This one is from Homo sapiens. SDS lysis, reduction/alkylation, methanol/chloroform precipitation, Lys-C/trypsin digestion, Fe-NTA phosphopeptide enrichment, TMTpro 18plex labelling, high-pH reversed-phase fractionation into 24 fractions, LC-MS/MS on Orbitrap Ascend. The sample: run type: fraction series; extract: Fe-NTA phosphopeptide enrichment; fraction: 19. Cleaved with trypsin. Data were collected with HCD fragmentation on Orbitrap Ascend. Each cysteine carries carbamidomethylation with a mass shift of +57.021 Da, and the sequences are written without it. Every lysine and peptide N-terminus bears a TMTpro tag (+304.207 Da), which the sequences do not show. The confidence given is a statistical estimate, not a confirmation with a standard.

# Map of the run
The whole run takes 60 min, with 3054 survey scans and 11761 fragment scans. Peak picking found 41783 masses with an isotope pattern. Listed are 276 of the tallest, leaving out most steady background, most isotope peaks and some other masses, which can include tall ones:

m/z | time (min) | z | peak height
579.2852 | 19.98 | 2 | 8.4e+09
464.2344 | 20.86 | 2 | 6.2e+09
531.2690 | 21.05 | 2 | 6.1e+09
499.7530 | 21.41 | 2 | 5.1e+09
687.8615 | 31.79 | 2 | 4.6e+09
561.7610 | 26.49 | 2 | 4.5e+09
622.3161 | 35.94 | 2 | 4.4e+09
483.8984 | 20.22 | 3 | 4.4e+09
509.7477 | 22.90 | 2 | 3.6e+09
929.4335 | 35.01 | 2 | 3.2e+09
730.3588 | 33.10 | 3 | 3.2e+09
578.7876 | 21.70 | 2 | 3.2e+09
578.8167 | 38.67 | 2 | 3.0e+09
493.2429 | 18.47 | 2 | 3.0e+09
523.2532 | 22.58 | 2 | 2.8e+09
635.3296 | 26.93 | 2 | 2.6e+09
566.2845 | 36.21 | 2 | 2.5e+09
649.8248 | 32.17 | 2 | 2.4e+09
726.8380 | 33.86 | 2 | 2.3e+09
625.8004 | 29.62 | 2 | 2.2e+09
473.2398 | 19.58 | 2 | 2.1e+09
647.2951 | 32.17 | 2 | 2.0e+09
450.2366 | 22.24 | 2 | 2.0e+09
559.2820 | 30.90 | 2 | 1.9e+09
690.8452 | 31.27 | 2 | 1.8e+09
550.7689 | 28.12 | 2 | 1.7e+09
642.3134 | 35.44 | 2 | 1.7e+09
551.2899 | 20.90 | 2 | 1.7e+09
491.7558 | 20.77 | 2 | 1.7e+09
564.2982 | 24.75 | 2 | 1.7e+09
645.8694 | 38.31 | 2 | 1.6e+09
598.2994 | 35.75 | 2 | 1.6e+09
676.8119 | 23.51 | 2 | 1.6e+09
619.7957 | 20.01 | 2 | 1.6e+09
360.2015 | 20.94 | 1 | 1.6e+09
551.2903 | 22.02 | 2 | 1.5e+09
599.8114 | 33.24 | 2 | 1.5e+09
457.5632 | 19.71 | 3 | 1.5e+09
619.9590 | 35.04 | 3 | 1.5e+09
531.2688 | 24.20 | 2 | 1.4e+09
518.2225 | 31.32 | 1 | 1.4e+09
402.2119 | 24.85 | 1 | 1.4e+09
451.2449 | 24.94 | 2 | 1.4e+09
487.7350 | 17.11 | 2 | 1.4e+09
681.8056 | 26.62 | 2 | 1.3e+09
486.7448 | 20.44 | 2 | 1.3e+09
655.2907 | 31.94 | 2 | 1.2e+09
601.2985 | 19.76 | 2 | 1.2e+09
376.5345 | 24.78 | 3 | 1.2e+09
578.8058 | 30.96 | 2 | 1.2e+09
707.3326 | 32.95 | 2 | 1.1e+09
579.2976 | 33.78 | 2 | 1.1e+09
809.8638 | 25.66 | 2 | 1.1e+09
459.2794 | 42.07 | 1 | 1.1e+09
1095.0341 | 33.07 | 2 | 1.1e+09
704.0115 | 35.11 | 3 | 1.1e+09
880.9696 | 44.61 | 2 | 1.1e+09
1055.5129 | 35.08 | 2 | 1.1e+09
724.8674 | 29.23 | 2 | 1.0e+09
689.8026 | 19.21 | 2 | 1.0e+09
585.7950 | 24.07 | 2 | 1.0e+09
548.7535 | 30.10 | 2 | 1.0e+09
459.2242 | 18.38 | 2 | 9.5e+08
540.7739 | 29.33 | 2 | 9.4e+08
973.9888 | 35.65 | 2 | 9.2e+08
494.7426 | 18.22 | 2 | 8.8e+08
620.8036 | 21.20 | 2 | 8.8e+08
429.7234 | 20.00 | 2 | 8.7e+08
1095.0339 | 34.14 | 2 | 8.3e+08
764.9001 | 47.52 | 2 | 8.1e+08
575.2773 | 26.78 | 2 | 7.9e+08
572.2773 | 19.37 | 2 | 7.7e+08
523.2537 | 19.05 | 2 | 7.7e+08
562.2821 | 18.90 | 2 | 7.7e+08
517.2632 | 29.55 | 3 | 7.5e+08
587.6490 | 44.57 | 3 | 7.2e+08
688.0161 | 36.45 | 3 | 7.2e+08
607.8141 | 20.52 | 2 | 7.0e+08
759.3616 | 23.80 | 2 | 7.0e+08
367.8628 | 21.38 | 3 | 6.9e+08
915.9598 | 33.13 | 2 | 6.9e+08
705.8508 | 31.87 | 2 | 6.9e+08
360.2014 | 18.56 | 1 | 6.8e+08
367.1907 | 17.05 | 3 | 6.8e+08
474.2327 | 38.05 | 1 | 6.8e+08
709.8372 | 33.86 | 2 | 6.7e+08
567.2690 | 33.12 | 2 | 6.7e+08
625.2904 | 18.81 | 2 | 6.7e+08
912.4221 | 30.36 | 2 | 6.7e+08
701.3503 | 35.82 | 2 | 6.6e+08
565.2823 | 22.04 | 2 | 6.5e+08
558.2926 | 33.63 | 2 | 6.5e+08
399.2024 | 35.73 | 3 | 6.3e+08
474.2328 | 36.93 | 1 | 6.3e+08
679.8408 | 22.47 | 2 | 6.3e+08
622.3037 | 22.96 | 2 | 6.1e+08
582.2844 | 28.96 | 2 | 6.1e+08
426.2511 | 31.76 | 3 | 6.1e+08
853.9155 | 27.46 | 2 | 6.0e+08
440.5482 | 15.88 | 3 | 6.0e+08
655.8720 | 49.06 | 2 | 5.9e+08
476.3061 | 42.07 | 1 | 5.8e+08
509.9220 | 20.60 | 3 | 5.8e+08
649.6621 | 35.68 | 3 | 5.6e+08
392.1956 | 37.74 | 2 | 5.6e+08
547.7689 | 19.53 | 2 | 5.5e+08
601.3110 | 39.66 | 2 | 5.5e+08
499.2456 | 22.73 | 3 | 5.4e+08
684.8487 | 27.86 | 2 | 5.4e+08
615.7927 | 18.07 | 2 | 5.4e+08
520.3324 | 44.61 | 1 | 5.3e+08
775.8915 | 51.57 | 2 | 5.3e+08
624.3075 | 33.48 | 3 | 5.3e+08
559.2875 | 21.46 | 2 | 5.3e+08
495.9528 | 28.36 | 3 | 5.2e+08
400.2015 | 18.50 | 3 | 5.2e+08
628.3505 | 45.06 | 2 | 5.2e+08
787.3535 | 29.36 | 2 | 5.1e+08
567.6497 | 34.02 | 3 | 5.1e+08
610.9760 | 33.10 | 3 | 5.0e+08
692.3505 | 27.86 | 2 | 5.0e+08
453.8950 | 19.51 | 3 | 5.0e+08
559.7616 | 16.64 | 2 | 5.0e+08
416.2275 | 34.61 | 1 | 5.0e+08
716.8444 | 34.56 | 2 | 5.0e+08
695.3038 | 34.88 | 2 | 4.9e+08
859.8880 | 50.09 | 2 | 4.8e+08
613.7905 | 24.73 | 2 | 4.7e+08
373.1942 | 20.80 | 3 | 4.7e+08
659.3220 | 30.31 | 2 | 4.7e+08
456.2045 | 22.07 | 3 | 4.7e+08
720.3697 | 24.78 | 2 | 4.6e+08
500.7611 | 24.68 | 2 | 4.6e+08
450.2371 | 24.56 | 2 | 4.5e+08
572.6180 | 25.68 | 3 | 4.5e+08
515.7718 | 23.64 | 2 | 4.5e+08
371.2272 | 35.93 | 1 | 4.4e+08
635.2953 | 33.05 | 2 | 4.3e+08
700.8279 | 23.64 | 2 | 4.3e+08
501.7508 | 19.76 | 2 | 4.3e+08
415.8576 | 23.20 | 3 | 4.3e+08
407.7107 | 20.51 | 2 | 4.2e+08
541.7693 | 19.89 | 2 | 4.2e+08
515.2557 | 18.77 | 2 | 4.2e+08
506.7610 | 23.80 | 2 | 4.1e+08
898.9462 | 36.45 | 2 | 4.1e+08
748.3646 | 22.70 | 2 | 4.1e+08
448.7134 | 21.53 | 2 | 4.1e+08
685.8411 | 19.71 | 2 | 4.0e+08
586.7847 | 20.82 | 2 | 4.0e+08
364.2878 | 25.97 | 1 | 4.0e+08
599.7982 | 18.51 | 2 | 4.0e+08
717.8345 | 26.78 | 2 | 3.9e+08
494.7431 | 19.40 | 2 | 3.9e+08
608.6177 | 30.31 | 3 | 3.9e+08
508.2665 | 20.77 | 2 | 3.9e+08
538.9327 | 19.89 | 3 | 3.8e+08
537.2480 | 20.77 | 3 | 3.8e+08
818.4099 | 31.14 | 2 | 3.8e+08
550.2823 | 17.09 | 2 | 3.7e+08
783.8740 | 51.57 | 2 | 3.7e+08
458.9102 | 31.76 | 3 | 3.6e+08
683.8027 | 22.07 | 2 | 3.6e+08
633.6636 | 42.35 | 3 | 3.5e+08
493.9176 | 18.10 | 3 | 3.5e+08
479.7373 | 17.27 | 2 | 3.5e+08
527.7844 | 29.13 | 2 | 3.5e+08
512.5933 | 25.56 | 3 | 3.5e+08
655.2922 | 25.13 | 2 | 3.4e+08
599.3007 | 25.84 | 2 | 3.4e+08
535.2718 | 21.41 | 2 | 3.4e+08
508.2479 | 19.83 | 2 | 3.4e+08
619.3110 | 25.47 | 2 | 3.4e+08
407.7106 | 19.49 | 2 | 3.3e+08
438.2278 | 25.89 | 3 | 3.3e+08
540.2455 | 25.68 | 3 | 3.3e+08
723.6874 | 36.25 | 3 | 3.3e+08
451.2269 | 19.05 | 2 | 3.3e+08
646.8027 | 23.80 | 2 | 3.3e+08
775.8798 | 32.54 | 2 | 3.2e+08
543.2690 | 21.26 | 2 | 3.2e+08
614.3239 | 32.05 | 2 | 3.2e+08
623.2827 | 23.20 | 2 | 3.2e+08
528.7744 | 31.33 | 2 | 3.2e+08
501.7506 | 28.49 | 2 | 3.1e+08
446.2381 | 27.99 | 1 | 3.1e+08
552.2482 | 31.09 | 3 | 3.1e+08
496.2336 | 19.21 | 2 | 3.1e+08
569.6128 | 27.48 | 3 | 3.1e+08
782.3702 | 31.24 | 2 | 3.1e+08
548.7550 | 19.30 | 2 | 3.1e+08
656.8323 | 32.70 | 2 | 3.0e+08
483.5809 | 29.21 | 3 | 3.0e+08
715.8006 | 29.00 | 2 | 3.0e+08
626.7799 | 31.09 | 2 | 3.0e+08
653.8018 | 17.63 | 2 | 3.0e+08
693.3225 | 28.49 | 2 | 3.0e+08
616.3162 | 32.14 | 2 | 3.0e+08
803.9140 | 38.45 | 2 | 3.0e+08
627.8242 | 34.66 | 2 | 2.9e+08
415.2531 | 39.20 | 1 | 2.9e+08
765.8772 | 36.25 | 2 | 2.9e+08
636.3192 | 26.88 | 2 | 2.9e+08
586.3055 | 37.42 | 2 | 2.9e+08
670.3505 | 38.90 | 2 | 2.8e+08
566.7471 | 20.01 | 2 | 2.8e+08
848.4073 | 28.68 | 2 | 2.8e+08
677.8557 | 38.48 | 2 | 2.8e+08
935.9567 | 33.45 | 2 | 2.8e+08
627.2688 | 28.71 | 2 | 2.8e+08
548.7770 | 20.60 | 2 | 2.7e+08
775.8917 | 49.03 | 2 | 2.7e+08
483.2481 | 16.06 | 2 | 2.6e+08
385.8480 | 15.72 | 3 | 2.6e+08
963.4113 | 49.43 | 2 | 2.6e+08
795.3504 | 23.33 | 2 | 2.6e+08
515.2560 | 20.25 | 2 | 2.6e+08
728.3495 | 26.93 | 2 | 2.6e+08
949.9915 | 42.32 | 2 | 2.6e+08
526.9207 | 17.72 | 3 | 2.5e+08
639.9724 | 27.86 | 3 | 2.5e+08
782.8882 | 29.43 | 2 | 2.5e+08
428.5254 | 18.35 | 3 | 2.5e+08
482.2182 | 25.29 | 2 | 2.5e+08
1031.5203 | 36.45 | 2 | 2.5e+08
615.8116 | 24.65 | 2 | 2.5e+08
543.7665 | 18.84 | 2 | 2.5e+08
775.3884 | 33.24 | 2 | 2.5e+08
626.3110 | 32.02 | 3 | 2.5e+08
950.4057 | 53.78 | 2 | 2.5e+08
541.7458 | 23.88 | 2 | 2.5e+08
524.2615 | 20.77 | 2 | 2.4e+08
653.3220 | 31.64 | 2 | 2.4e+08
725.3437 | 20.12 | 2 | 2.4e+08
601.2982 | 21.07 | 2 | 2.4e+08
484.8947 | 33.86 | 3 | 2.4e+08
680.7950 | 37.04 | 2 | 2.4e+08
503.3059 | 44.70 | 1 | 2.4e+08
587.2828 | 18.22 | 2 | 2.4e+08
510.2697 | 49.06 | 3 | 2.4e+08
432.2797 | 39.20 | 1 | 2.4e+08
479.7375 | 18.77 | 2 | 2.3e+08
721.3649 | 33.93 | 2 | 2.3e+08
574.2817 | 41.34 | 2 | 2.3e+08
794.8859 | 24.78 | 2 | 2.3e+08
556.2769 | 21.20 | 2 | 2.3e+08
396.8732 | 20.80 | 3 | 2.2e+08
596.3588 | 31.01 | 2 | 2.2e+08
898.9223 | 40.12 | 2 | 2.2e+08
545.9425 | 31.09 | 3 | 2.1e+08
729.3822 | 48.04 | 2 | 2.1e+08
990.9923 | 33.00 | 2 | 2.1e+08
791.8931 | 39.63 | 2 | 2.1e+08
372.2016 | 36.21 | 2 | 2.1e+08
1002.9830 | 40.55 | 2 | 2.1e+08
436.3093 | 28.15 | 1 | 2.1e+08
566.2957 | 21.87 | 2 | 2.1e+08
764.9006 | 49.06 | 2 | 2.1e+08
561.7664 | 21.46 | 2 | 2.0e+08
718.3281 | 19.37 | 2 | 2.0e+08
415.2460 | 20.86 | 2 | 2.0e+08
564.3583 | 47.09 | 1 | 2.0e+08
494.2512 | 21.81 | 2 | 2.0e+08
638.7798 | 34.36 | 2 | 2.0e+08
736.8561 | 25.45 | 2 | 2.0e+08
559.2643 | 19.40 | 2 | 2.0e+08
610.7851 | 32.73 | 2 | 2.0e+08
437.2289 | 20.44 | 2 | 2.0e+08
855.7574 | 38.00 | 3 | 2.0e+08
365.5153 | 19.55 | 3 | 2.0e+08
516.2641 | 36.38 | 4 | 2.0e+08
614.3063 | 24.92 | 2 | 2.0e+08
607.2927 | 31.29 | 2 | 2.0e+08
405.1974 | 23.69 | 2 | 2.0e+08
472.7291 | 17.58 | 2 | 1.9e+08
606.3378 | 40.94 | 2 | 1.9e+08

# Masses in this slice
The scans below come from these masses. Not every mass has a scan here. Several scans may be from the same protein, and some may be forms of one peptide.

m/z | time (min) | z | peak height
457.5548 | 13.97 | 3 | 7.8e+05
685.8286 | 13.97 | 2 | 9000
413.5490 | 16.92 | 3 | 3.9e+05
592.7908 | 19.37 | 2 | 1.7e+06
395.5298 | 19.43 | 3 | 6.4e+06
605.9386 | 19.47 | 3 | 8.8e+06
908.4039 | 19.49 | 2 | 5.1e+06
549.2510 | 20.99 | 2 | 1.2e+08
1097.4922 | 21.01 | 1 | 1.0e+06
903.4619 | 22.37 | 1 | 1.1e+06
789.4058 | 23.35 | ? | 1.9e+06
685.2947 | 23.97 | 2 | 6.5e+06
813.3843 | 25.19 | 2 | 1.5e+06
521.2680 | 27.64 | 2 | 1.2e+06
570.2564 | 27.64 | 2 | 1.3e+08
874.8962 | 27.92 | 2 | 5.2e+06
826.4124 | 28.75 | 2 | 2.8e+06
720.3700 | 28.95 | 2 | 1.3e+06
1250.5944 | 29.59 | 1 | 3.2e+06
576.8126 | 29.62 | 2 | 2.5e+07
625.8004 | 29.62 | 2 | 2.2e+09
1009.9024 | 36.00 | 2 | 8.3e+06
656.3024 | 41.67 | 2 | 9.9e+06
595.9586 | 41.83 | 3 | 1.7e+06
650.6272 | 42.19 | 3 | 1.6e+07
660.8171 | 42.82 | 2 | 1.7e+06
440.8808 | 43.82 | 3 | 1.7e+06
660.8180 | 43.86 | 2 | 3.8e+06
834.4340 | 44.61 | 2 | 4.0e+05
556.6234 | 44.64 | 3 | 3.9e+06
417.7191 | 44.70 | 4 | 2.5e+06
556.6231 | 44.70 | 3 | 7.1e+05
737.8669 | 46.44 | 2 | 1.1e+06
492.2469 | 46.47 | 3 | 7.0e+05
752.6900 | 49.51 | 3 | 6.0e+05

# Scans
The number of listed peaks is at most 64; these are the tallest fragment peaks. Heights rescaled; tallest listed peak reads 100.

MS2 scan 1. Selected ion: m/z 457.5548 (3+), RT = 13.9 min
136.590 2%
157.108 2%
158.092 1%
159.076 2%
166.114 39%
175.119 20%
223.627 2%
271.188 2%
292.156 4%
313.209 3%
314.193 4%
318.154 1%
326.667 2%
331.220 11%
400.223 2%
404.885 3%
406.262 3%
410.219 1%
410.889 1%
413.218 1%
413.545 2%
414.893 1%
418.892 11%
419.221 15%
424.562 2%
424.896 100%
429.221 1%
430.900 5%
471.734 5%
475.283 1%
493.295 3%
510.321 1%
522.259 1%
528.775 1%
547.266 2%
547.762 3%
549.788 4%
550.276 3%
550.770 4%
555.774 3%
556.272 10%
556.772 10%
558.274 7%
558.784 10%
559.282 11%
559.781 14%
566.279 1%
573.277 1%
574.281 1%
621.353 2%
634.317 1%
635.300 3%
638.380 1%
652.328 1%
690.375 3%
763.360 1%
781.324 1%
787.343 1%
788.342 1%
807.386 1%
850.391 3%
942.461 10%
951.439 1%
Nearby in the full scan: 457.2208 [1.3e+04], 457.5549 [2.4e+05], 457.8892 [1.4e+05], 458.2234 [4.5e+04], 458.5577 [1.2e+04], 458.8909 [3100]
Candidates: {"TSQS(ph)HDRR": "99%"}
From: Zinc finger CCCH domain-containing protein 13 (ZC3H13, Q5T200)
Peak identities: 424.896 (precursor-H3PO4 3+), 166.114 (y2 2+), 175.119 (y1), 331.220 (y2), 942.461 (b6-H3PO4), 471.734 (b6-H3PO4 2+), 292.156 (y4 2+), 314.193 (y2-NH3), 549.788 (b7-H3PO4 2+), 690.375 (b4-H3PO4), 406.262 (b1), 493.295 (b2), 313.209 (y2-H2O), 621.353 (b3), 157.108 (y1-H2O), 326.667 (y5-H3PO4 2+), 223.627 (y3 2+), 429.221 (y3-NH3), 652.328 (y5-H3PO4), 566.279 (y4-NH3), 475.283 (b2-H2O), 158.092 (y1-NH3)

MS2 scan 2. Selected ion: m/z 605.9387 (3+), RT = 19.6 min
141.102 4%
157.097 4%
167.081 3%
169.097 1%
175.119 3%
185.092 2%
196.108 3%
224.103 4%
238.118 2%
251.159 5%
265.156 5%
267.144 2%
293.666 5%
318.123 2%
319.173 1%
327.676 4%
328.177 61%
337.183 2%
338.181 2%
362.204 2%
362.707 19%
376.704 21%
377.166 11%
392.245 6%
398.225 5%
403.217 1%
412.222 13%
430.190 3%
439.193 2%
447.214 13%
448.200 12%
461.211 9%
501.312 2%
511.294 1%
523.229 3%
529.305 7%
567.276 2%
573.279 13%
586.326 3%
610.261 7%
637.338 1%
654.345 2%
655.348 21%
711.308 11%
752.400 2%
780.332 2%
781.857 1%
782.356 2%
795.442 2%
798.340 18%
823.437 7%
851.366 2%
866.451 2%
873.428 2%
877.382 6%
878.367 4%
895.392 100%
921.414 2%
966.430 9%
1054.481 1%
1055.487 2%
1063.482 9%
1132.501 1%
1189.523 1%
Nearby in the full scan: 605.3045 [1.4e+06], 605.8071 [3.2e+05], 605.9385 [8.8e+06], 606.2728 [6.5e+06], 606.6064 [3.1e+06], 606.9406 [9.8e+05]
Candidates: {"SHGS(ph)PAPSTSSTCR": "99%"}
From: Dual specificity calcium/calmodulin-dependent 3',5'-cyclic nucleotide phosphodiesterase 1C (PDE1C, Q14123)
Peak identities: 895.392 (y8), 328.177 (b4-H3PO4 2+), 655.348 (b4-H3PO4), 376.704 (b5-H3PO4 2+), 798.340 (y7), 412.222 (b6-H3PO4 2+), 573.279 (precursor-H3PO4 3+), 448.200 (y8 2+), 377.166 (b4 2+), 711.308 (y6), 1063.482 (y10), 966.430 (y9), 461.211 (b6 2+), 529.305 (b2), 610.261 (y5), 823.437 (b6-H3PO4), 392.245 (b1), 877.382 (y8-H2O), 265.156 (b2 2+), 293.666 (b3 2+), 141.102 (int. PA-CO), 157.097 (int. PS-CO), 878.367 (y8-NH3), 586.326 (b3), 167.081 (int. PS-H2O), 523.229 (y4), 175.119 (y1), 501.312 (a2), 185.092 (int. PS), 752.400 (b5-H3PO4), 921.414 (b6), 780.332 (y7-H2O), 439.193 (y8-H2O 2+), 318.123 (y2-NH3), 1132.501 (y11-H3PO4), 169.097 (int. PA), 511.294 (b2-H2O), 1189.523 (y12-H3PO4)

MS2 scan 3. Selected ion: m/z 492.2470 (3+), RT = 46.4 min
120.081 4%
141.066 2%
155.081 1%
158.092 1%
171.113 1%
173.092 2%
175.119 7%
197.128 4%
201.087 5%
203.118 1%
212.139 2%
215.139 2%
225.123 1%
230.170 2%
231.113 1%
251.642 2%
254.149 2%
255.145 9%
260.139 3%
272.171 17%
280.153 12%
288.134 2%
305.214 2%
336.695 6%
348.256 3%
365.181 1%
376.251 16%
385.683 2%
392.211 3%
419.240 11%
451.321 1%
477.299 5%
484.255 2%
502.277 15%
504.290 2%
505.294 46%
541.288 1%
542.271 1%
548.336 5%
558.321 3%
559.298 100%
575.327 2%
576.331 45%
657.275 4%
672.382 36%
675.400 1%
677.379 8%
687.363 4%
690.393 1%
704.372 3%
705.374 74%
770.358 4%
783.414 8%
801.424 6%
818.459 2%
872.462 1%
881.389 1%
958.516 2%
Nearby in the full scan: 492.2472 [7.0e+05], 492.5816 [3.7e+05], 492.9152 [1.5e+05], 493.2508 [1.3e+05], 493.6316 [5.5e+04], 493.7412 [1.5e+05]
Candidates: {"AEAELGT(ph)FPR": "99%"}
From: Biogenesis of lysosome-related organelles complex 1 subunit 4 (BLOC1S4, Q9NUP1)
Peak identities: 559.298 (y5-H3PO4), 705.374 (b4), 505.294 (b2), 576.331 (b3), 672.382 (y6-H3PO4), 272.171 (y2), 376.251 (b1), 502.277 (y4-H3PO4), 280.153 (y5-H3PO4 2+), 419.240 (y3), 255.145 (y2-NH3), 677.379 (a4), 175.119 (y1), 336.695 (y6-H3PO4 2+), 801.424 (y7-H3PO4), 548.336 (a3), 201.087 (int. EA), 477.299 (a2), 770.358 (y6), 657.275 (y5), 120.081 (imm F), 687.363 (b4-H2O), 558.321 (b3-H2O), 348.256 (a1), 305.214 (cleaved tag), 385.683 (y6 2+), 818.459 (b5), 251.642 (y4-H3PO4 2+), 958.516 (b7-H3PO4), 173.092 (int. EA-CO), 171.113 (int. LG), 158.092 (y1-NH3), 881.389 (y7-H2O), 872.462 (y8-H3PO4)

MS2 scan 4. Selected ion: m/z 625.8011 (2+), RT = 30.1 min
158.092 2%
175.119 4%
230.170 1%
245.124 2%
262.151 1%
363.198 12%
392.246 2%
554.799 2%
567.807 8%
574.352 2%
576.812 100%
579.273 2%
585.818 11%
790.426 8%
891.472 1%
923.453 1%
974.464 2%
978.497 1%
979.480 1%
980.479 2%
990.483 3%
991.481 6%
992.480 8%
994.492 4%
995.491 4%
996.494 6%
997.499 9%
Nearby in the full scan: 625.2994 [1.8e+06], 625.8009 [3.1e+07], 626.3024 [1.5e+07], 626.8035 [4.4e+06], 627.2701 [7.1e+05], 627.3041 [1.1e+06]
Candidates: {"SLS(ph)TDTSR": "95%"}
From: Testis-expressed protein 2 (TEX2, Q8IWB9)
Peak identities: 576.812 (precursor-H3PO4 2+), 363.198 (y3), 790.426 (b5-H3PO4), 175.119 (y1), 579.273 (y5), 574.352 (b3-H3PO4), 158.092 (y1-NH3), 392.246 (b1), 245.124 (y2-NH3), 262.151 (y2), 978.497 (b7-H3PO4), 891.472 (b6-H3PO4)

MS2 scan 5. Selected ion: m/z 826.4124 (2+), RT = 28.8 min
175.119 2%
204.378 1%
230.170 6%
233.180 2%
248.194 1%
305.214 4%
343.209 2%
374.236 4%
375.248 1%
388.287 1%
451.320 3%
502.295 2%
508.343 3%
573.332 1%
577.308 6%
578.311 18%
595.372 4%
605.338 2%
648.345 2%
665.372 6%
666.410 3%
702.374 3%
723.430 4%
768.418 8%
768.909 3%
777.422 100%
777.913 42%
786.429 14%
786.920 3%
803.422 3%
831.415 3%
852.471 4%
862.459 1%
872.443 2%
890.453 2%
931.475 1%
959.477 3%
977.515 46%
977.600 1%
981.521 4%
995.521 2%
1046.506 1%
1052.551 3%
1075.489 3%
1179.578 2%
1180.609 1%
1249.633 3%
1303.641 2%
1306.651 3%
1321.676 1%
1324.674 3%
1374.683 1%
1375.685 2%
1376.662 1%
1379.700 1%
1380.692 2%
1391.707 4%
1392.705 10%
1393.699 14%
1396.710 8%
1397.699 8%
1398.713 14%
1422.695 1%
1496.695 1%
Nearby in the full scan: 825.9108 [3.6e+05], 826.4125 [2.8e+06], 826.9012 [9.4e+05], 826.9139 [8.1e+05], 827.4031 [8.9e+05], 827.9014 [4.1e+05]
Candidates: {"S(ph)QAEEGASGK": "99%"}
From: Dual specificity calcium/calmodulin-dependent 3',5'-cyclic nucleotide phosphodiesterase 1C (PDE1C, Q14123)
Peak identities: 777.422 (precursor-H3PO4 2+), 305.214 (cleaved tag), 595.372 (y3), 852.471 (y6), 723.430 (y5), 981.521 (y7), 702.374 (b4-H3PO4), 508.343 (y2), 959.477 (b7-H3PO4), 451.320 (y1), 831.415 (b5-H3PO4), 666.410 (y4), 1052.551 (y8), 502.295 (b2-H3PO4), 573.332 (b3-H3PO4), 1046.506 (b8-H3PO4), 1180.609 (y9)

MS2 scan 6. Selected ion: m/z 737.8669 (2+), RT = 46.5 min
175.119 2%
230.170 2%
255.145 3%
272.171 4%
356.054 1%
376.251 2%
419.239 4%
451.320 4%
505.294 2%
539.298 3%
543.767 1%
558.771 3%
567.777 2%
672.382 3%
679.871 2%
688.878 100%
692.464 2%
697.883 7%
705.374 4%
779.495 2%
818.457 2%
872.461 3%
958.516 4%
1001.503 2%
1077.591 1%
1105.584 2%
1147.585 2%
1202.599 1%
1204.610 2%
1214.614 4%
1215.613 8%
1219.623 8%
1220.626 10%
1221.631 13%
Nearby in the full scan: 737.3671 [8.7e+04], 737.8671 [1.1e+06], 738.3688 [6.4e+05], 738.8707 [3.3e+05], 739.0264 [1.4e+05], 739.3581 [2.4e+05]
The same neutral mass as scan 3, in a different charge state and at about the same time. Shared peaks include that scan's b1, b2, b4, b5, y1, y2 and y3.
Candidates: {"AEAELGT(ph)FPR": "99%"}
From: Biogenesis of lysosome-related organelles complex 1 subunit 4 (BLOC1S4, Q9NUP1)
Peak identities: 688.878 (precursor-H3PO4 2+), 705.374 (b4), 272.171 (y2), 958.516 (b7-H3PO4), 419.239 (y3), 672.382 (y6-H3PO4), 872.461 (y8-H3PO4), 255.145 (y2-NH3), 1105.584 (b8-H3PO4), 376.251 (b1), 505.294 (b2), 175.119 (y1), 818.457 (b5), 1001.503 (y9-H3PO4)

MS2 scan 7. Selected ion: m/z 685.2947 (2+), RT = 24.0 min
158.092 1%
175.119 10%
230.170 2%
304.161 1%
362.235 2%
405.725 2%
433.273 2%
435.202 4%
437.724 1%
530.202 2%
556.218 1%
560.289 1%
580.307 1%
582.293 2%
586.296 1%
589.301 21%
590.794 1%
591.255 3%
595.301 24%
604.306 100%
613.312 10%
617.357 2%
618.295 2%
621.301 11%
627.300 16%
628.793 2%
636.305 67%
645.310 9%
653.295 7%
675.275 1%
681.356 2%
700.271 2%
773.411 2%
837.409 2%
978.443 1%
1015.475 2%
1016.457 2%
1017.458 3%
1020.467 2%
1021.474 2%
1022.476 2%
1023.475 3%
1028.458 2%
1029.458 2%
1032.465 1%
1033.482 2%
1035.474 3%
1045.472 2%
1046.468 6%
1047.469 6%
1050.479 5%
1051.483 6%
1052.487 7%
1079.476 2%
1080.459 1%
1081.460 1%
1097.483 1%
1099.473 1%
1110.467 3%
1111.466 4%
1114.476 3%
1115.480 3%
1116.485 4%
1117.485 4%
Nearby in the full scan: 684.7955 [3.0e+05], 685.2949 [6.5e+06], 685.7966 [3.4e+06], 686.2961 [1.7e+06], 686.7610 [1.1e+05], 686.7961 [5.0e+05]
Candidates: {"GAM(ox)TS(ph)SMER": "50%", "GAM(ox)TSS(ph)MER": "45%"}
From: Myelin expression factor 2 (MYEF2, Q9P2K5)
Peak identities (top candidate): 636.305 (precursor-H3PO4 2+), 175.119 (y1), 653.295 (precursor-CH4SO 2+), 435.202 (y3), 591.255 (y5-H3PO4), 681.356 (b4), 433.273 (b2), 837.409 (b6-H3PO4), 617.357 (b4-CH4SO), 362.235 (b1), 580.307 (b3), 1097.483 (b8-H3PO4), 158.092 (y1-NH3), 304.161 (y2)

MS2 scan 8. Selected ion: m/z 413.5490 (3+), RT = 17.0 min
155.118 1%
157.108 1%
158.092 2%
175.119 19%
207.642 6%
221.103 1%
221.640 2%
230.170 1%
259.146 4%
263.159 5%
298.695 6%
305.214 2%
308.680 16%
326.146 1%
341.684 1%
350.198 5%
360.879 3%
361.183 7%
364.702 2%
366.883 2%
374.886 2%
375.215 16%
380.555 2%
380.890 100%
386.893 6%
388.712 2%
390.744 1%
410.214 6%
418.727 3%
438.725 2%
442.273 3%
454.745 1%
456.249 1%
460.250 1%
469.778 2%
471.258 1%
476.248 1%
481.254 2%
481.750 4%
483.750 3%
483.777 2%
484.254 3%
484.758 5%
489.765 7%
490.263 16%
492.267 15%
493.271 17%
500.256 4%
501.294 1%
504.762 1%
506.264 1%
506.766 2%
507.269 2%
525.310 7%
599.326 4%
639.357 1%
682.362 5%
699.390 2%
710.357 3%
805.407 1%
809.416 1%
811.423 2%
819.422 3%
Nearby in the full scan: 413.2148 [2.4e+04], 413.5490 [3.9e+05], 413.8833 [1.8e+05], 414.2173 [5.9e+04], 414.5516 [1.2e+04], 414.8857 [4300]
Candidates: {"HT(ph)VRGER": "99%"}
From: Microtubule-associated protein RP/EB family member 2 (MAPRE2, Q15555)
Peak identities: 380.890 (precursor-H3PO4 3+), 175.119 (y1), 308.680 (y5 2+), 525.310 (b2-H3PO4), 361.183 (y3), 263.159 (b2-H3PO4 2+), 350.198 (y6-H3PO4 2+), 259.146 (y4 2+), 599.326 (y5-NH3), 500.256 (y4-NH3), 442.273 (b1), 158.092 (y1-NH3), 699.390 (y6-H3PO4), 221.640 (b1 2+), 483.777 (b6-H3PO4 2+), 305.214 (cleaved tag), 157.108 (y1-H2O), 390.744 (b4-H3PO4 2+)

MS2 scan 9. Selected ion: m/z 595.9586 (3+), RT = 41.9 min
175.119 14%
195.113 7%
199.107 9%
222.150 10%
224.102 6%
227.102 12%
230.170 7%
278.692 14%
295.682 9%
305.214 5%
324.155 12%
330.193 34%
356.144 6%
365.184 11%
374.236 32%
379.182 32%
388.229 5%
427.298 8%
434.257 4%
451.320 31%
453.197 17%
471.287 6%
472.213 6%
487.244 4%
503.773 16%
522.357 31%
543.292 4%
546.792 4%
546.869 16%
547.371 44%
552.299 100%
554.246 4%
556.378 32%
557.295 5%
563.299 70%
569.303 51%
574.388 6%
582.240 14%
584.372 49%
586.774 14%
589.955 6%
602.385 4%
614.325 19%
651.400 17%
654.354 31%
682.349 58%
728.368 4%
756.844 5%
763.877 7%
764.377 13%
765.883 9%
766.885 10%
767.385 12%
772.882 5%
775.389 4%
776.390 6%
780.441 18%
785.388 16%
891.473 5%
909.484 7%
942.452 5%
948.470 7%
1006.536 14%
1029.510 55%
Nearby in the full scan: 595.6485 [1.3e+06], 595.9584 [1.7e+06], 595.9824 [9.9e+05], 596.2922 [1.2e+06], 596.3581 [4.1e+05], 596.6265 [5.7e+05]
Candidates: {"ERS(ph)PFGNPENVR": "99%"}
From: Dedicator of cytokinesis protein 6 (DOCK6, Q96HP0)
Peak identities: 563.299 (precursor-H3PO4 3+), 1029.510 (y9), 330.193 (b3-H3PO4 2+), 379.182 (b3 2+), 614.325 (y5), 785.388 (y7), 175.119 (y1), 586.774 (b7 2+), 767.385 (y7-H2O), 295.682 (b2 2+), 589.955 (precursor-H2O 3+), 305.214 (cleaved tag), 756.844 (b10 2+), 388.229 (y3), 728.368 (y6), 434.257 (b1)

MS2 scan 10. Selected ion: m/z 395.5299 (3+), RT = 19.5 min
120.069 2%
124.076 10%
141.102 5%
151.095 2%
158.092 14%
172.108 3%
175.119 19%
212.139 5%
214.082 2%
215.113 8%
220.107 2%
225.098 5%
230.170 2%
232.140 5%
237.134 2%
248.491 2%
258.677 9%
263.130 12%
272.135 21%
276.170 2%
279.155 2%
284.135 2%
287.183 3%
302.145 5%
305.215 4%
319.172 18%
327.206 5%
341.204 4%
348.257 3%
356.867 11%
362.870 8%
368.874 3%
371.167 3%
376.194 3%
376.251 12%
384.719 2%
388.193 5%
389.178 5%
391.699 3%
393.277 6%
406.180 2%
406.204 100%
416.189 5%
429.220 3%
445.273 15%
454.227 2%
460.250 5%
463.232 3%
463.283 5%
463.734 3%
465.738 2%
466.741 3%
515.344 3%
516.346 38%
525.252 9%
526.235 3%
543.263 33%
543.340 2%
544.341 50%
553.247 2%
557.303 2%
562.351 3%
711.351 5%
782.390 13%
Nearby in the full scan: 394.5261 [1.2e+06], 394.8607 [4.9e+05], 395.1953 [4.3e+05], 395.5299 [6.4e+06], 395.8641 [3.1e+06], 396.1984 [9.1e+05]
Candidates: {"AS(ph)VHSSGR": "99%"}
From: FACT complex subunit SPT16 (SUPT16H, Q9Y5B9)
Peak identities: 406.204 (y4), 544.341 (b3-H3PO4), 543.263 (y5), 272.135 (y5 2+), 175.119 (y1), 319.172 (y3), 445.273 (b2-H3PO4), 158.092 (y1-NH3), 263.130 (y5-H2O 2+), 376.251 (b1), 525.252 (y5-H2O), 362.870 (precursor-H3PO4 3+), 215.113 (y2-NH3), 389.178 (y4-NH3), 388.193 (y4-H2O), 711.351 (y7-H3PO4), 302.145 (y3-NH3), 225.098 (int. HS), 232.140 (y2), 341.204 (b4-H3PO4 2+), 305.215 (cleaved tag), 348.257 (a1), 526.235 (y5-NH3), 384.719 (b5-H3PO4 2+), 237.134 (int. VH)

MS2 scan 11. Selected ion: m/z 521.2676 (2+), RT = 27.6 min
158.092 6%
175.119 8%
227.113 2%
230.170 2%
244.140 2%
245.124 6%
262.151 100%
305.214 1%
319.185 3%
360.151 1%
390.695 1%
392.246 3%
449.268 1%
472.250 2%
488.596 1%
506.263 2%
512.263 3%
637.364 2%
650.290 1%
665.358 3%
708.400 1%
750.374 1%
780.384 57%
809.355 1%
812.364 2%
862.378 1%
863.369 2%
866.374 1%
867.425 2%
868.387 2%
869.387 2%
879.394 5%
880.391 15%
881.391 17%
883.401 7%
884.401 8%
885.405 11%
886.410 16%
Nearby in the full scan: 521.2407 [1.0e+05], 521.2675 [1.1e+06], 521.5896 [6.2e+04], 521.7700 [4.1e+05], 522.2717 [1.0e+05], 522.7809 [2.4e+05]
Candidates: {"SGS(-h2o)FDSR": "85%", "something else": "15%"}
From: Zinc finger CCCH domain-containing protein 13 (ZC3H13, Q5T200)
Peak identities: 262.151 (y2), 780.384 (b5), 175.119 (y1), 245.124 (y2-NH3), 158.092 (y1-NH3), 392.246 (b1), 665.358 (b4), 512.263 (precursor-H2O 2+), 867.425 (b6), 244.140 (y2-H2O), 637.364 (a4), 305.214 (cleaved tag), 650.290 (y6), 449.268 (b2), 360.151 (y3-NH3)

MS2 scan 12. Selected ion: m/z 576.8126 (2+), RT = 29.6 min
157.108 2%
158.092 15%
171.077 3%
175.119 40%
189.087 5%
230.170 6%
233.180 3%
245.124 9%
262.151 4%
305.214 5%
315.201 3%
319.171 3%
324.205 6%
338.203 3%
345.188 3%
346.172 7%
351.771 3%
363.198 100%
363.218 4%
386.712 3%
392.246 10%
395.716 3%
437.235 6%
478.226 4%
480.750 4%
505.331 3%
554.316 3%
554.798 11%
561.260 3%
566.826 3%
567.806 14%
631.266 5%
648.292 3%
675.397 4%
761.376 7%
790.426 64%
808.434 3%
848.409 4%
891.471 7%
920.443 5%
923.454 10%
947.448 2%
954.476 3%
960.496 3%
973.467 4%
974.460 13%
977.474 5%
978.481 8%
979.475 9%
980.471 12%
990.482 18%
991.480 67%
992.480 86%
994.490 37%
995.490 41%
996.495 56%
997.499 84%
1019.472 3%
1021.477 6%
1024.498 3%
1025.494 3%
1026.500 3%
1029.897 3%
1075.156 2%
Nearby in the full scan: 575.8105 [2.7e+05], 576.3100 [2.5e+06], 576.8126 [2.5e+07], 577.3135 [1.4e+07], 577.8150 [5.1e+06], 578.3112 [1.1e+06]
Candidates: {"SLST(-h2o)DTSR": "50%", "SLS(-h2o)TDTSR": "40%"}
From: Testis-expressed protein 2 (TEX2, Q8IWB9)
Peak identities (top candidate): 363.198 (y3), 790.426 (b5), 175.119 (y1), 158.092 (y1-NH3), 567.806 (precursor-H2O 2+), 392.246 (b1), 245.124 (y2-NH3), 346.172 (y3-NH3), 761.376 (y7), 891.471 (b6), 305.214 (cleaved tag), 631.266 (y6-NH3), 478.226 (y4), 675.397 (b4), 262.151 (y2), 960.496 (b7-H2O), 345.188 (y3-H2O), 505.331 (b2), 648.292 (y6), 561.260 (y5), 157.108 (y1-H2O)

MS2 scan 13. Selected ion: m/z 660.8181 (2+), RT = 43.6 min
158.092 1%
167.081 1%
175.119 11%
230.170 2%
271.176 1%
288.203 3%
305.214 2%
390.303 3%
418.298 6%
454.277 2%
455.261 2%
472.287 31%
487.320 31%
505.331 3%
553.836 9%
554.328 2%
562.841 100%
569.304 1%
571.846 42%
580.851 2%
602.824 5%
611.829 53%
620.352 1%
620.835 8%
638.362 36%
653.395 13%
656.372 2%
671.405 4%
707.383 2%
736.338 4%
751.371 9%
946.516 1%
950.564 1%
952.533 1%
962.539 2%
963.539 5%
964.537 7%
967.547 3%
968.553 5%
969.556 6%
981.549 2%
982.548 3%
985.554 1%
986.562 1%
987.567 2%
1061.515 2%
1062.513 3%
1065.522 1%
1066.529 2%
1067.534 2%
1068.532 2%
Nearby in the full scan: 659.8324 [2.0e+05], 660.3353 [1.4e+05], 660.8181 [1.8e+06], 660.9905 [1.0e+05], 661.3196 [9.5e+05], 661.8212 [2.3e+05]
Candidates: {"LS(ph)PS(ph)PSLR": "99%"}
From: Zinc finger CCCH domain-containing protein 13 (ZC3H13, Q5T200)
Peak identities: 611.829 (precursor-H3PO4 2+), 638.362 (y6-H3PO4), 472.287 (y4), 487.320 (b2-H3PO4), 175.119 (y1), 751.371 (b4-H3PO4), 418.298 (b1), 736.338 (y6), 288.203 (y2), 390.303 (a1), 454.277 (y4-H2O), 305.214 (cleaved tag), 455.261 (y4-NH3), 158.092 (y1-NH3), 271.176 (y2-NH3)

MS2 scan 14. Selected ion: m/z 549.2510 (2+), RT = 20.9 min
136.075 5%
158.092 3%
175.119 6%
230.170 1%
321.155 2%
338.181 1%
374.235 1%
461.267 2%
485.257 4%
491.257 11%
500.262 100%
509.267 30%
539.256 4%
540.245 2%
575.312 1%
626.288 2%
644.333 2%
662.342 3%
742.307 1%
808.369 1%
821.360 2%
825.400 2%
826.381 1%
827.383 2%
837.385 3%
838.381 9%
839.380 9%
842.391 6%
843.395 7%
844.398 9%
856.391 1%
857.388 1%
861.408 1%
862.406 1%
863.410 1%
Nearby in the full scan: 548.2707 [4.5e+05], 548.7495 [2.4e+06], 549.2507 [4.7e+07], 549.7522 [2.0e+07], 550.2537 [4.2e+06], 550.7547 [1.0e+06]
Candidates: {"S(ph)SGGSYR": "95%"}
From: Cold-inducible RNA-binding protein (CIRBP, Q14011)
Peak identities: 500.262 (precursor-H3PO4 2+), 175.119 (y1), 136.075 (imm Y), 539.256 (y5), 158.092 (y1-NH3), 662.342 (b5-H3PO4), 626.288 (y6), 321.155 (y2-NH3), 540.245 (precursor-H2O 2+), 461.267 (b2-H3PO4), 825.400 (b6-H3PO4), 742.307 (b5-H2O), 338.181 (y2), 575.312 (b4-H3PO4)

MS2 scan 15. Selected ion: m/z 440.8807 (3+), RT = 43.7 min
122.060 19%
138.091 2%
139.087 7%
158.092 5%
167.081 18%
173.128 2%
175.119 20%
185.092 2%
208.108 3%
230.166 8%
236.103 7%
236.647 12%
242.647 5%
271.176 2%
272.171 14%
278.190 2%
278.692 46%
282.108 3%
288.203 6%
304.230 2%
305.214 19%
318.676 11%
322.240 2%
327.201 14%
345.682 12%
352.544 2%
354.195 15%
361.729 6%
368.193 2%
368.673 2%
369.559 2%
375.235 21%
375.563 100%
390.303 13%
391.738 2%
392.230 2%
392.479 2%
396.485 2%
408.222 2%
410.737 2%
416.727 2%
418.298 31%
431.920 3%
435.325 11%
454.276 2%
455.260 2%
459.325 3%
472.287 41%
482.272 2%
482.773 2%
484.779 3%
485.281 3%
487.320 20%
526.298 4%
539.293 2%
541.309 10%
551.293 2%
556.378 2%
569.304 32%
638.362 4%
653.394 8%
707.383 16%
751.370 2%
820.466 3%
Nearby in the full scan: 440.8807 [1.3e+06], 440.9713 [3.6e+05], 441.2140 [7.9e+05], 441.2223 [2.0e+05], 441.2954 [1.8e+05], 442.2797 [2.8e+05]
Same neutral mass as scan 13, at another charge and at about the same time. Shared peaks include scan 13's b1, y1, y2 and y4.
Candidates: {"LS(ph)PS(ph)PSLR": "99%"}
From: Zinc finger CCCH domain-containing protein 13 (ZC3H13, Q5T200)
Peak identities: 472.287 (y4), 418.298 (b1), 375.235 (y3), 487.320 (b2-H3PO4), 175.119 (y1), 305.214 (cleaved tag), 390.303 (a1), 236.647 (y4 2+), 541.309 (y5-H3PO4), 288.203 (y2), 158.092 (y1-NH3), 638.362 (y6-H3PO4), 455.260 (y4-NH3), 368.673 (y6 2+), 271.176 (y2-NH3), 751.370 (b4-H3PO4), 408.222 (precursor-H3PO4 3+), 454.276 (y4-H2O)

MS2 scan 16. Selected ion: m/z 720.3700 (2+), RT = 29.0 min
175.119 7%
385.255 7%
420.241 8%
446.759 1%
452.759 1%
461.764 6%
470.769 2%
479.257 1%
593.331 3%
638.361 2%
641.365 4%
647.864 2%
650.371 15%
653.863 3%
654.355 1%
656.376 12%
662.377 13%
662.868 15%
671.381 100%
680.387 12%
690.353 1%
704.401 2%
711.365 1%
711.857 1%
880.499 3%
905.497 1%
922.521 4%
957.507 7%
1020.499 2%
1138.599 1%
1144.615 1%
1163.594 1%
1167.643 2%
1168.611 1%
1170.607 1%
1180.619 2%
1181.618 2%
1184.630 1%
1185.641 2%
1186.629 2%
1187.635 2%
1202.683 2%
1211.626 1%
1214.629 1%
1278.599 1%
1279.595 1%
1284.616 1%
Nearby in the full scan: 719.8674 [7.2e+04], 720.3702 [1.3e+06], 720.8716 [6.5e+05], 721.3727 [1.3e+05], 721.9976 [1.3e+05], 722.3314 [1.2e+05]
Candidates: {"DQRPSS(ph)PIR": "90%", "DQRPS(ph)SPIR": "10%"}
From: Zinc finger CCCH domain-containing protein 13 (ZC3H13, Q5T200)
Peak identities (top candidate): 671.381 (precursor-H3PO4 2+), 420.241 (b1), 385.255 (y3), 175.119 (y1), 957.507 (b6-H3PO4), 461.764 (y8-H3PO4 2+), 922.521 (y8-H3PO4), 1020.499 (y8), 704.401 (b3), 638.361 (y6-H3PO4), 1167.643 (b8-H3PO4), 711.857 (precursor-NH3 2+), 711.365 (precursor-H2O 2+), 479.257 (b6-H3PO4 2+)

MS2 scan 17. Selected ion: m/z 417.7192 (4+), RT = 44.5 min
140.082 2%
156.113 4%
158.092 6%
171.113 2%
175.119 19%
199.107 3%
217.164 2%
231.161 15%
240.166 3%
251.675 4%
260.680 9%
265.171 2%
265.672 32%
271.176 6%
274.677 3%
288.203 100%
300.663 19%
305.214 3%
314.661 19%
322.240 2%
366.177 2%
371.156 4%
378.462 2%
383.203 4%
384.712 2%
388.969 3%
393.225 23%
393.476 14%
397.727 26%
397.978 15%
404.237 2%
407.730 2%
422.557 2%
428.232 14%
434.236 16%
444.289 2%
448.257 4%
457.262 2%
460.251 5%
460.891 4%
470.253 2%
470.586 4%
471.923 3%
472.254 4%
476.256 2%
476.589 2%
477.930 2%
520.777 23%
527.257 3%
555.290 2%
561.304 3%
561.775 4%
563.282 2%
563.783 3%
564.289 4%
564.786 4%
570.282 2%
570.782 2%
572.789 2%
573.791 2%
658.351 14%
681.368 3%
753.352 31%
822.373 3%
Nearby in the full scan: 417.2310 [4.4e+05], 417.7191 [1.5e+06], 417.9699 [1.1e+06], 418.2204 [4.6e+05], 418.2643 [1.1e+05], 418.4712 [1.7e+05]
Candidates: {"RS(ph)PERPTGDLR": "99%"}
From: Zinc finger CCCH domain-containing protein 13 (ZC3H13, Q5T200)
Peak identities: 288.203 (y2), 265.672 (b2-H3PO4 2+), 393.225 (precursor-H3PO4 4+), 520.777 (y9 2+), 175.119 (y1), 314.661 (b2 2+), 231.161 (b1 2+), 393.476 (precursor-H3PO4 4+ M+1), 658.351 (y6), 158.092 (y1-NH3), 271.176 (y2-NH3), 460.251 (y4), 472.254 (y8 2+), 371.156 (int. PTGD), 383.203 (int. PER), 460.891 (b9 3+), 561.304 (y5), 199.107 (int. PT), 305.214 (cleaved tag), 407.730 (y7 2+), 555.290 (y10-H3PO4 2+), 171.113 (int. PT-CO)

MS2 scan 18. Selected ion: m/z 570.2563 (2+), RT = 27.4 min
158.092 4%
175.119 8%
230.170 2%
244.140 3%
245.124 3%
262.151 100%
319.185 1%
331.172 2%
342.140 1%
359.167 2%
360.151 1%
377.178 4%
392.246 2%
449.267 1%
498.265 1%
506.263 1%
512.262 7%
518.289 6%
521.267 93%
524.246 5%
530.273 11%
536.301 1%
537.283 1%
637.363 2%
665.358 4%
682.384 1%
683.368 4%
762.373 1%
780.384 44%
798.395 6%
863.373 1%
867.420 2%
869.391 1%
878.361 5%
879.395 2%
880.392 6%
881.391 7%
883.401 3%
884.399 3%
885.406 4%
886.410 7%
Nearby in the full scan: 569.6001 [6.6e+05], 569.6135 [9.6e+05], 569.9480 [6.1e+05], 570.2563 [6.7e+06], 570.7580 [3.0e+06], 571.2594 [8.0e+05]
Against scan 11, this peptide measures about 97.98 Da heavier. The peaks in common include scan 11's b1, b2, y1 and y2. Shifted by that mass: that scan's b5 to 878.361.
Candidates: {"SGS(ph)FDSR": "99%"}
From: Zinc finger CCCH domain-containing protein 13 (ZC3H13, Q5T200)
Peak identities: 262.151 (y2), 521.267 (precursor-H3PO4 2+), 780.384 (b5-H3PO4), 175.119 (y1), 518.289 (b3-H3PO4), 878.361 (b5), 524.246 (y4), 665.358 (b4-H3PO4), 377.178 (y3), 158.092 (y1-NH3), 245.124 (y2-NH3), 244.140 (y2-H2O), 392.246 (b1), 867.420 (b6-H3PO4), 359.167 (y3-H2O), 449.267 (b2), 360.151 (y3-NH3)

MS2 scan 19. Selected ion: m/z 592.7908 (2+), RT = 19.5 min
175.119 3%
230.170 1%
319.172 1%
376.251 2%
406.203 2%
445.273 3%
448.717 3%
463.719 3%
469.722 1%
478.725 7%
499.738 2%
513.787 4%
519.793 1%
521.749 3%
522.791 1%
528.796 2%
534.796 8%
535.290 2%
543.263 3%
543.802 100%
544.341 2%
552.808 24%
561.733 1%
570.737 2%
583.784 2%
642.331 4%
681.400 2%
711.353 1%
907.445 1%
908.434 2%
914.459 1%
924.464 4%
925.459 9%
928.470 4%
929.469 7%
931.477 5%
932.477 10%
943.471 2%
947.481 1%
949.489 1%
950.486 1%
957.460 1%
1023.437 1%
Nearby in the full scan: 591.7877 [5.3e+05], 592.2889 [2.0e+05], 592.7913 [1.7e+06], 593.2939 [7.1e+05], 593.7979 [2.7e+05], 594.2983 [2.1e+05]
Same neutral mass as scan 10, in a different charge state and at about the same time. The peaks in common include that scan's b1, y1, y3, y4 and y5.
Candidates: {"AS(ph)VHSSGR": "99%"}
From: FACT complex subunit SPT16 (SUPT16H, Q9Y5B9)
Peak identities: 543.802 (precursor-H3PO4 2+), 543.263 (y5), 175.119 (y1), 445.273 (b2-H3PO4), 544.341 (b3-H3PO4), 583.784 (precursor-H2O 2+), 376.251 (b1), 681.400 (b4-H3PO4), 406.203 (y4), 319.172 (y3), 711.353 (y7-H3PO4)

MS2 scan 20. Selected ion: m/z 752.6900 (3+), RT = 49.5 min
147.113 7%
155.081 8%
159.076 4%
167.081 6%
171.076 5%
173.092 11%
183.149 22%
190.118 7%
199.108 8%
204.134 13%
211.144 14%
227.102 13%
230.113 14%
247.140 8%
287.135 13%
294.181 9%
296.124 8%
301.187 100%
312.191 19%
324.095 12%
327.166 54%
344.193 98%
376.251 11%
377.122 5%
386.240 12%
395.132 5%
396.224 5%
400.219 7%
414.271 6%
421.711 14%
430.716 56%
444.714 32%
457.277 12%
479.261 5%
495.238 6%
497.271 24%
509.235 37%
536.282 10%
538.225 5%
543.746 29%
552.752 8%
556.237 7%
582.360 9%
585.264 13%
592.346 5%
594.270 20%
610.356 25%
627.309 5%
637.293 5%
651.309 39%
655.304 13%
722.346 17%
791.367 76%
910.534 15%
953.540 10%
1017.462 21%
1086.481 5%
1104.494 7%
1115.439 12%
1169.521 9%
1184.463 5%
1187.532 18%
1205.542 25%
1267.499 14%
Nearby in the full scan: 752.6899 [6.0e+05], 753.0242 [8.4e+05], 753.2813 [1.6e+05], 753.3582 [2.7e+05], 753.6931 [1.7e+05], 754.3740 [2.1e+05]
Candidates: {"M(ox)AEDVSSAAPSPRGCADGR as its M+2 isotope": "30%", "something else": "70%"}
From: Telomeric repeat-binding factor 1 (TERF1, P54274), if the peptide is right
Peak identities: 791.367 (y7), 651.309 (y13 2+), 444.714 (y8 2+)

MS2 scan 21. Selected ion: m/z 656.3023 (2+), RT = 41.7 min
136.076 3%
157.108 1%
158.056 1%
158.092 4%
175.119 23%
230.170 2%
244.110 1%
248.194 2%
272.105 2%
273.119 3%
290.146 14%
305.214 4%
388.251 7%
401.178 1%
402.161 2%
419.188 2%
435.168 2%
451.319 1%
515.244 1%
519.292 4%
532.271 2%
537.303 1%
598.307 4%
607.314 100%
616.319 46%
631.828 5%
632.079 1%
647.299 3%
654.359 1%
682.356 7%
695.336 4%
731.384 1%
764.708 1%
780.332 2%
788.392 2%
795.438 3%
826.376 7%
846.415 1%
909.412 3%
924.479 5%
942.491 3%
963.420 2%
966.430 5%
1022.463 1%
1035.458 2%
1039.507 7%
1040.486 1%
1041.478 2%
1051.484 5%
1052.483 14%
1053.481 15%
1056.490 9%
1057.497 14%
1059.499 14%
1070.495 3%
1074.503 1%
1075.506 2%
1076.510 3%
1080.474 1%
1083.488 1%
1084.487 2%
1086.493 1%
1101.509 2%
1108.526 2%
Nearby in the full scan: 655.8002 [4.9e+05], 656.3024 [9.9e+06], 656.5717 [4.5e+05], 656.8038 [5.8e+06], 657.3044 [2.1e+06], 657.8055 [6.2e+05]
Candidates: {"T(ph)MYLEDR": "99%"}
From: Ras-related protein Rab-6A (RAB6A, P20340) (or a close relative)
Peak identities: 607.314 (precursor-H3PO4 2+), 175.119 (y1), 290.146 (y2), 826.376 (y6), 1039.507 (b6-H3PO4), 682.356 (b3-H3PO4), 924.479 (b5-H3PO4), 519.292 (b2-H3PO4), 305.214 (cleaved tag), 158.092 (y1-NH3), 695.336 (y5), 795.438 (b4-H3PO4), 136.076 (imm Y), 273.119 (y2-NH3), 647.299 (precursor-H2O 2+), 532.271 (y4), 402.161 (y3-NH3), 780.332 (b3), 419.188 (y3), 515.244 (y4-NH3), 1022.463 (b5), 401.178 (y3-H2O), 157.108 (y1-H2O)

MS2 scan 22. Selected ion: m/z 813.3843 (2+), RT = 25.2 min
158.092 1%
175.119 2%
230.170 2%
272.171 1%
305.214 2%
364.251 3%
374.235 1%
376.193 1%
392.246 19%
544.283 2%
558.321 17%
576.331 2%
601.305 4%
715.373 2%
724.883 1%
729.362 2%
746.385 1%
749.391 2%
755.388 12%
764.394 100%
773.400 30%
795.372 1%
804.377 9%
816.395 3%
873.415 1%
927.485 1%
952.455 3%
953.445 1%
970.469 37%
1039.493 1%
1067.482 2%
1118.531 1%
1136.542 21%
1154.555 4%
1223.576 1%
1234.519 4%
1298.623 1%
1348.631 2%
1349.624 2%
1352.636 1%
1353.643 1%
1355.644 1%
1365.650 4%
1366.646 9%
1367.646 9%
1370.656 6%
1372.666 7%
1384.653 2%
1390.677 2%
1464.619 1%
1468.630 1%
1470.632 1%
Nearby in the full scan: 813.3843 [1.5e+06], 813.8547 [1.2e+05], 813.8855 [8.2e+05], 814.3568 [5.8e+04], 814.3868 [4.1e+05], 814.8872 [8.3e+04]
Candidates: {"SPS(ph)PGSQGPAGSGR": "99%"}
From: Isoform 4 of RNA polymerase II subunit A C-terminal domain phosphatase (CTDP1, Q9Y5B0-4)
Peak identities: 764.394 (precursor-H3PO4 2+), 970.469 (y11), 1136.542 (y13-H3PO4), 392.246 (b1), 558.321 (b3-H3PO4), 804.377 (precursor-H2O 2+), 1234.519 (y13), 601.305 (y7), 364.251 (a1), 952.455 (y11-H2O), 816.395 (y9), 729.362 (y8), 544.283 (y6), 305.214 (cleaved tag), 175.119 (y1), 1039.493 (y12-H3PO4), 873.415 (y10), 953.445 (y11-NH3), 927.485 (b7-H3PO4), 158.092 (y1-NH3), 376.193 (y4)

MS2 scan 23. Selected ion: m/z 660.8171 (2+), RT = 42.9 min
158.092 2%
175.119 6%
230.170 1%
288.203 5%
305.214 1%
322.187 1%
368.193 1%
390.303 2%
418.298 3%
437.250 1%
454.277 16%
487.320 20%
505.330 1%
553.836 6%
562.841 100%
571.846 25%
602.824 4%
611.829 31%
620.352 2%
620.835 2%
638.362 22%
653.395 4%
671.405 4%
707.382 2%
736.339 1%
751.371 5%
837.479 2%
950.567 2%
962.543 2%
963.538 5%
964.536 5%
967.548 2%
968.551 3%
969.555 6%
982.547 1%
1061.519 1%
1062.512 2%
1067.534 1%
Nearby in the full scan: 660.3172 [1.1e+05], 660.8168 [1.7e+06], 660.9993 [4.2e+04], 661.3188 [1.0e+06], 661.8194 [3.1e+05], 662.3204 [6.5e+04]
Same neutral mass as scan 15, in a different charge state. A modification may sit on another residue here, which would move the fragments between the two sites. Recurring here: that scan's b1, y1 and y2.
Candidates: {"LS(ph)PSPS(ph)LR": "90%", "LS(ph)PS(ph)PSLR": "10%"}
From: Zinc finger CCCH domain-containing protein 13 (ZC3H13, Q5T200)
Peak identities (top candidate): 611.829 (precursor-H3PO4 2+), 638.362 (y6-H3PO4), 487.320 (b2-H3PO4), 454.277 (y4-H3PO4), 175.119 (y1), 751.371 (b4-H2O), 288.203 (y2), 671.405 (b4-H3PO4), 418.298 (b1), 390.303 (a1), 158.092 (y1-NH3), 305.214 (cleaved tag), 736.339 (y6)

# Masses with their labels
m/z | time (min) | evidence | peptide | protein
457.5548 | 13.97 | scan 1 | TSQS(ph)HDRR | ZC3H13
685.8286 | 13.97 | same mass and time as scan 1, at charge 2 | TSQS(ph)HDRR | ZC3H13
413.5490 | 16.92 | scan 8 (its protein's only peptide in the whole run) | HT(ph)VRGER | MAPRE2 (rests on one peptide)
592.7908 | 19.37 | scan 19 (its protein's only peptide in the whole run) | AS(ph)VHSSGR | SUPT16H (rests on one peptide)
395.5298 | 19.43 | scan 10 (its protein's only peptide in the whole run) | AS(ph)VHSSGR | SUPT16H (rests on one peptide)
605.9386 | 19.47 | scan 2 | SHGS(ph)PAPSTSSTCR | PDE1C
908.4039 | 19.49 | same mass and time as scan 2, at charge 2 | SHGS(ph)PAPSTSSTCR | PDE1C
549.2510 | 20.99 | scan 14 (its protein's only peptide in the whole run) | S(ph)SGGSYR | CIRBP (rests on one peptide)
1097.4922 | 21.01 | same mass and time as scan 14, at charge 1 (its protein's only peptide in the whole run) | S(ph)SGGSYR | CIRBP (rests on one peptide)
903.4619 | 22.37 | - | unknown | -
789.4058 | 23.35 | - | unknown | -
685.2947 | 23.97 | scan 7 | GAM(ox)TS(ph)SMER (site uncertain) | MYEF2
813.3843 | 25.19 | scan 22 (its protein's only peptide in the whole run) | SPS(ph)PGSQGPAGSGR | CTDP1 (rests on one peptide)
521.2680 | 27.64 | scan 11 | SGS(-h2o)FDSR | ZC3H13
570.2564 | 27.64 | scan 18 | SGS(ph)FDSR | ZC3H13
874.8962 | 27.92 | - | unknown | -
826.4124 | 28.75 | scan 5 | S(ph)QAEEGASGK | PDE1C
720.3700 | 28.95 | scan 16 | DQRPSS(ph)PIR (site uncertain) | ZC3H13
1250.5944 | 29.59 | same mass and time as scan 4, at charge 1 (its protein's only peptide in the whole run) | SLS(ph)TDTSR | TEX2 (rests on one peptide)
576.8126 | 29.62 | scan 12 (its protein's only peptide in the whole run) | SLST(-h2o)DTSR (site uncertain) | TEX2 (rests on one peptide)
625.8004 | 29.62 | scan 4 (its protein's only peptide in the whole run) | SLS(ph)TDTSR | TEX2 (rests on one peptide)
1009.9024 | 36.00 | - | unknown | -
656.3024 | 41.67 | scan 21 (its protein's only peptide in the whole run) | T(ph)MYLEDR | RAB6A (or a close relative) (rests on one peptide)
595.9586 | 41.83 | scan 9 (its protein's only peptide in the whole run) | ERS(ph)PFGNPENVR | DOCK6 (rests on one peptide)
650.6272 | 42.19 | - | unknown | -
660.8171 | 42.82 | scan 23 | LS(ph)PSPS(ph)LR (site uncertain) | ZC3H13
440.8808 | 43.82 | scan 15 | LS(ph)PS(ph)PSLR | ZC3H13
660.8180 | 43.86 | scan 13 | LS(ph)PS(ph)PSLR | ZC3H13
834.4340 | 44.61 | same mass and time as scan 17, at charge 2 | RS(ph)PERPTGDLR | ZC3H13
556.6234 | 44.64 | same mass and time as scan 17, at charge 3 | RS(ph)PERPTGDLR | ZC3H13
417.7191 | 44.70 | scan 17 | RS(ph)PERPTGDLR | ZC3H13
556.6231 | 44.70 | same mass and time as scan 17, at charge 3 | RS(ph)PERPTGDLR | ZC3H13
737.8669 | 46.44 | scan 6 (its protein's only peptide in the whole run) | AEAELGT(ph)FPR | BLOC1S4 (rests on one peptide)
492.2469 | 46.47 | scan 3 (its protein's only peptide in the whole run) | AEAELGT(ph)FPR | BLOC1S4 (rests on one peptide)
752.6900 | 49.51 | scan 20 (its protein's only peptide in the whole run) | M(ox)AEDVSSAAPSPRGCADGR as its M+2 isotope (only a guess) | TERF1, if the peptide is right (rests on one peptide)

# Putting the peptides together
- Scans 1, 11, 13, 15, 16, 17, 18 and 23: 5 peptides of Zinc finger CCCH domain-containing protein 13 (ZC3H13, Q5T200). These scans cover residues 76-86, 206-213, 406-413, 638-646 and 1290-1296 of its 1668 residues.
- Scans 2 and 5: 2 peptides of Dual specificity calcium/calmodulin-dependent 3',5'-cyclic nucleotide phosphodiesterase 1C (PDE1C, Q14123). These scans cover residues 554-563 and 636-649 of its 709 residues.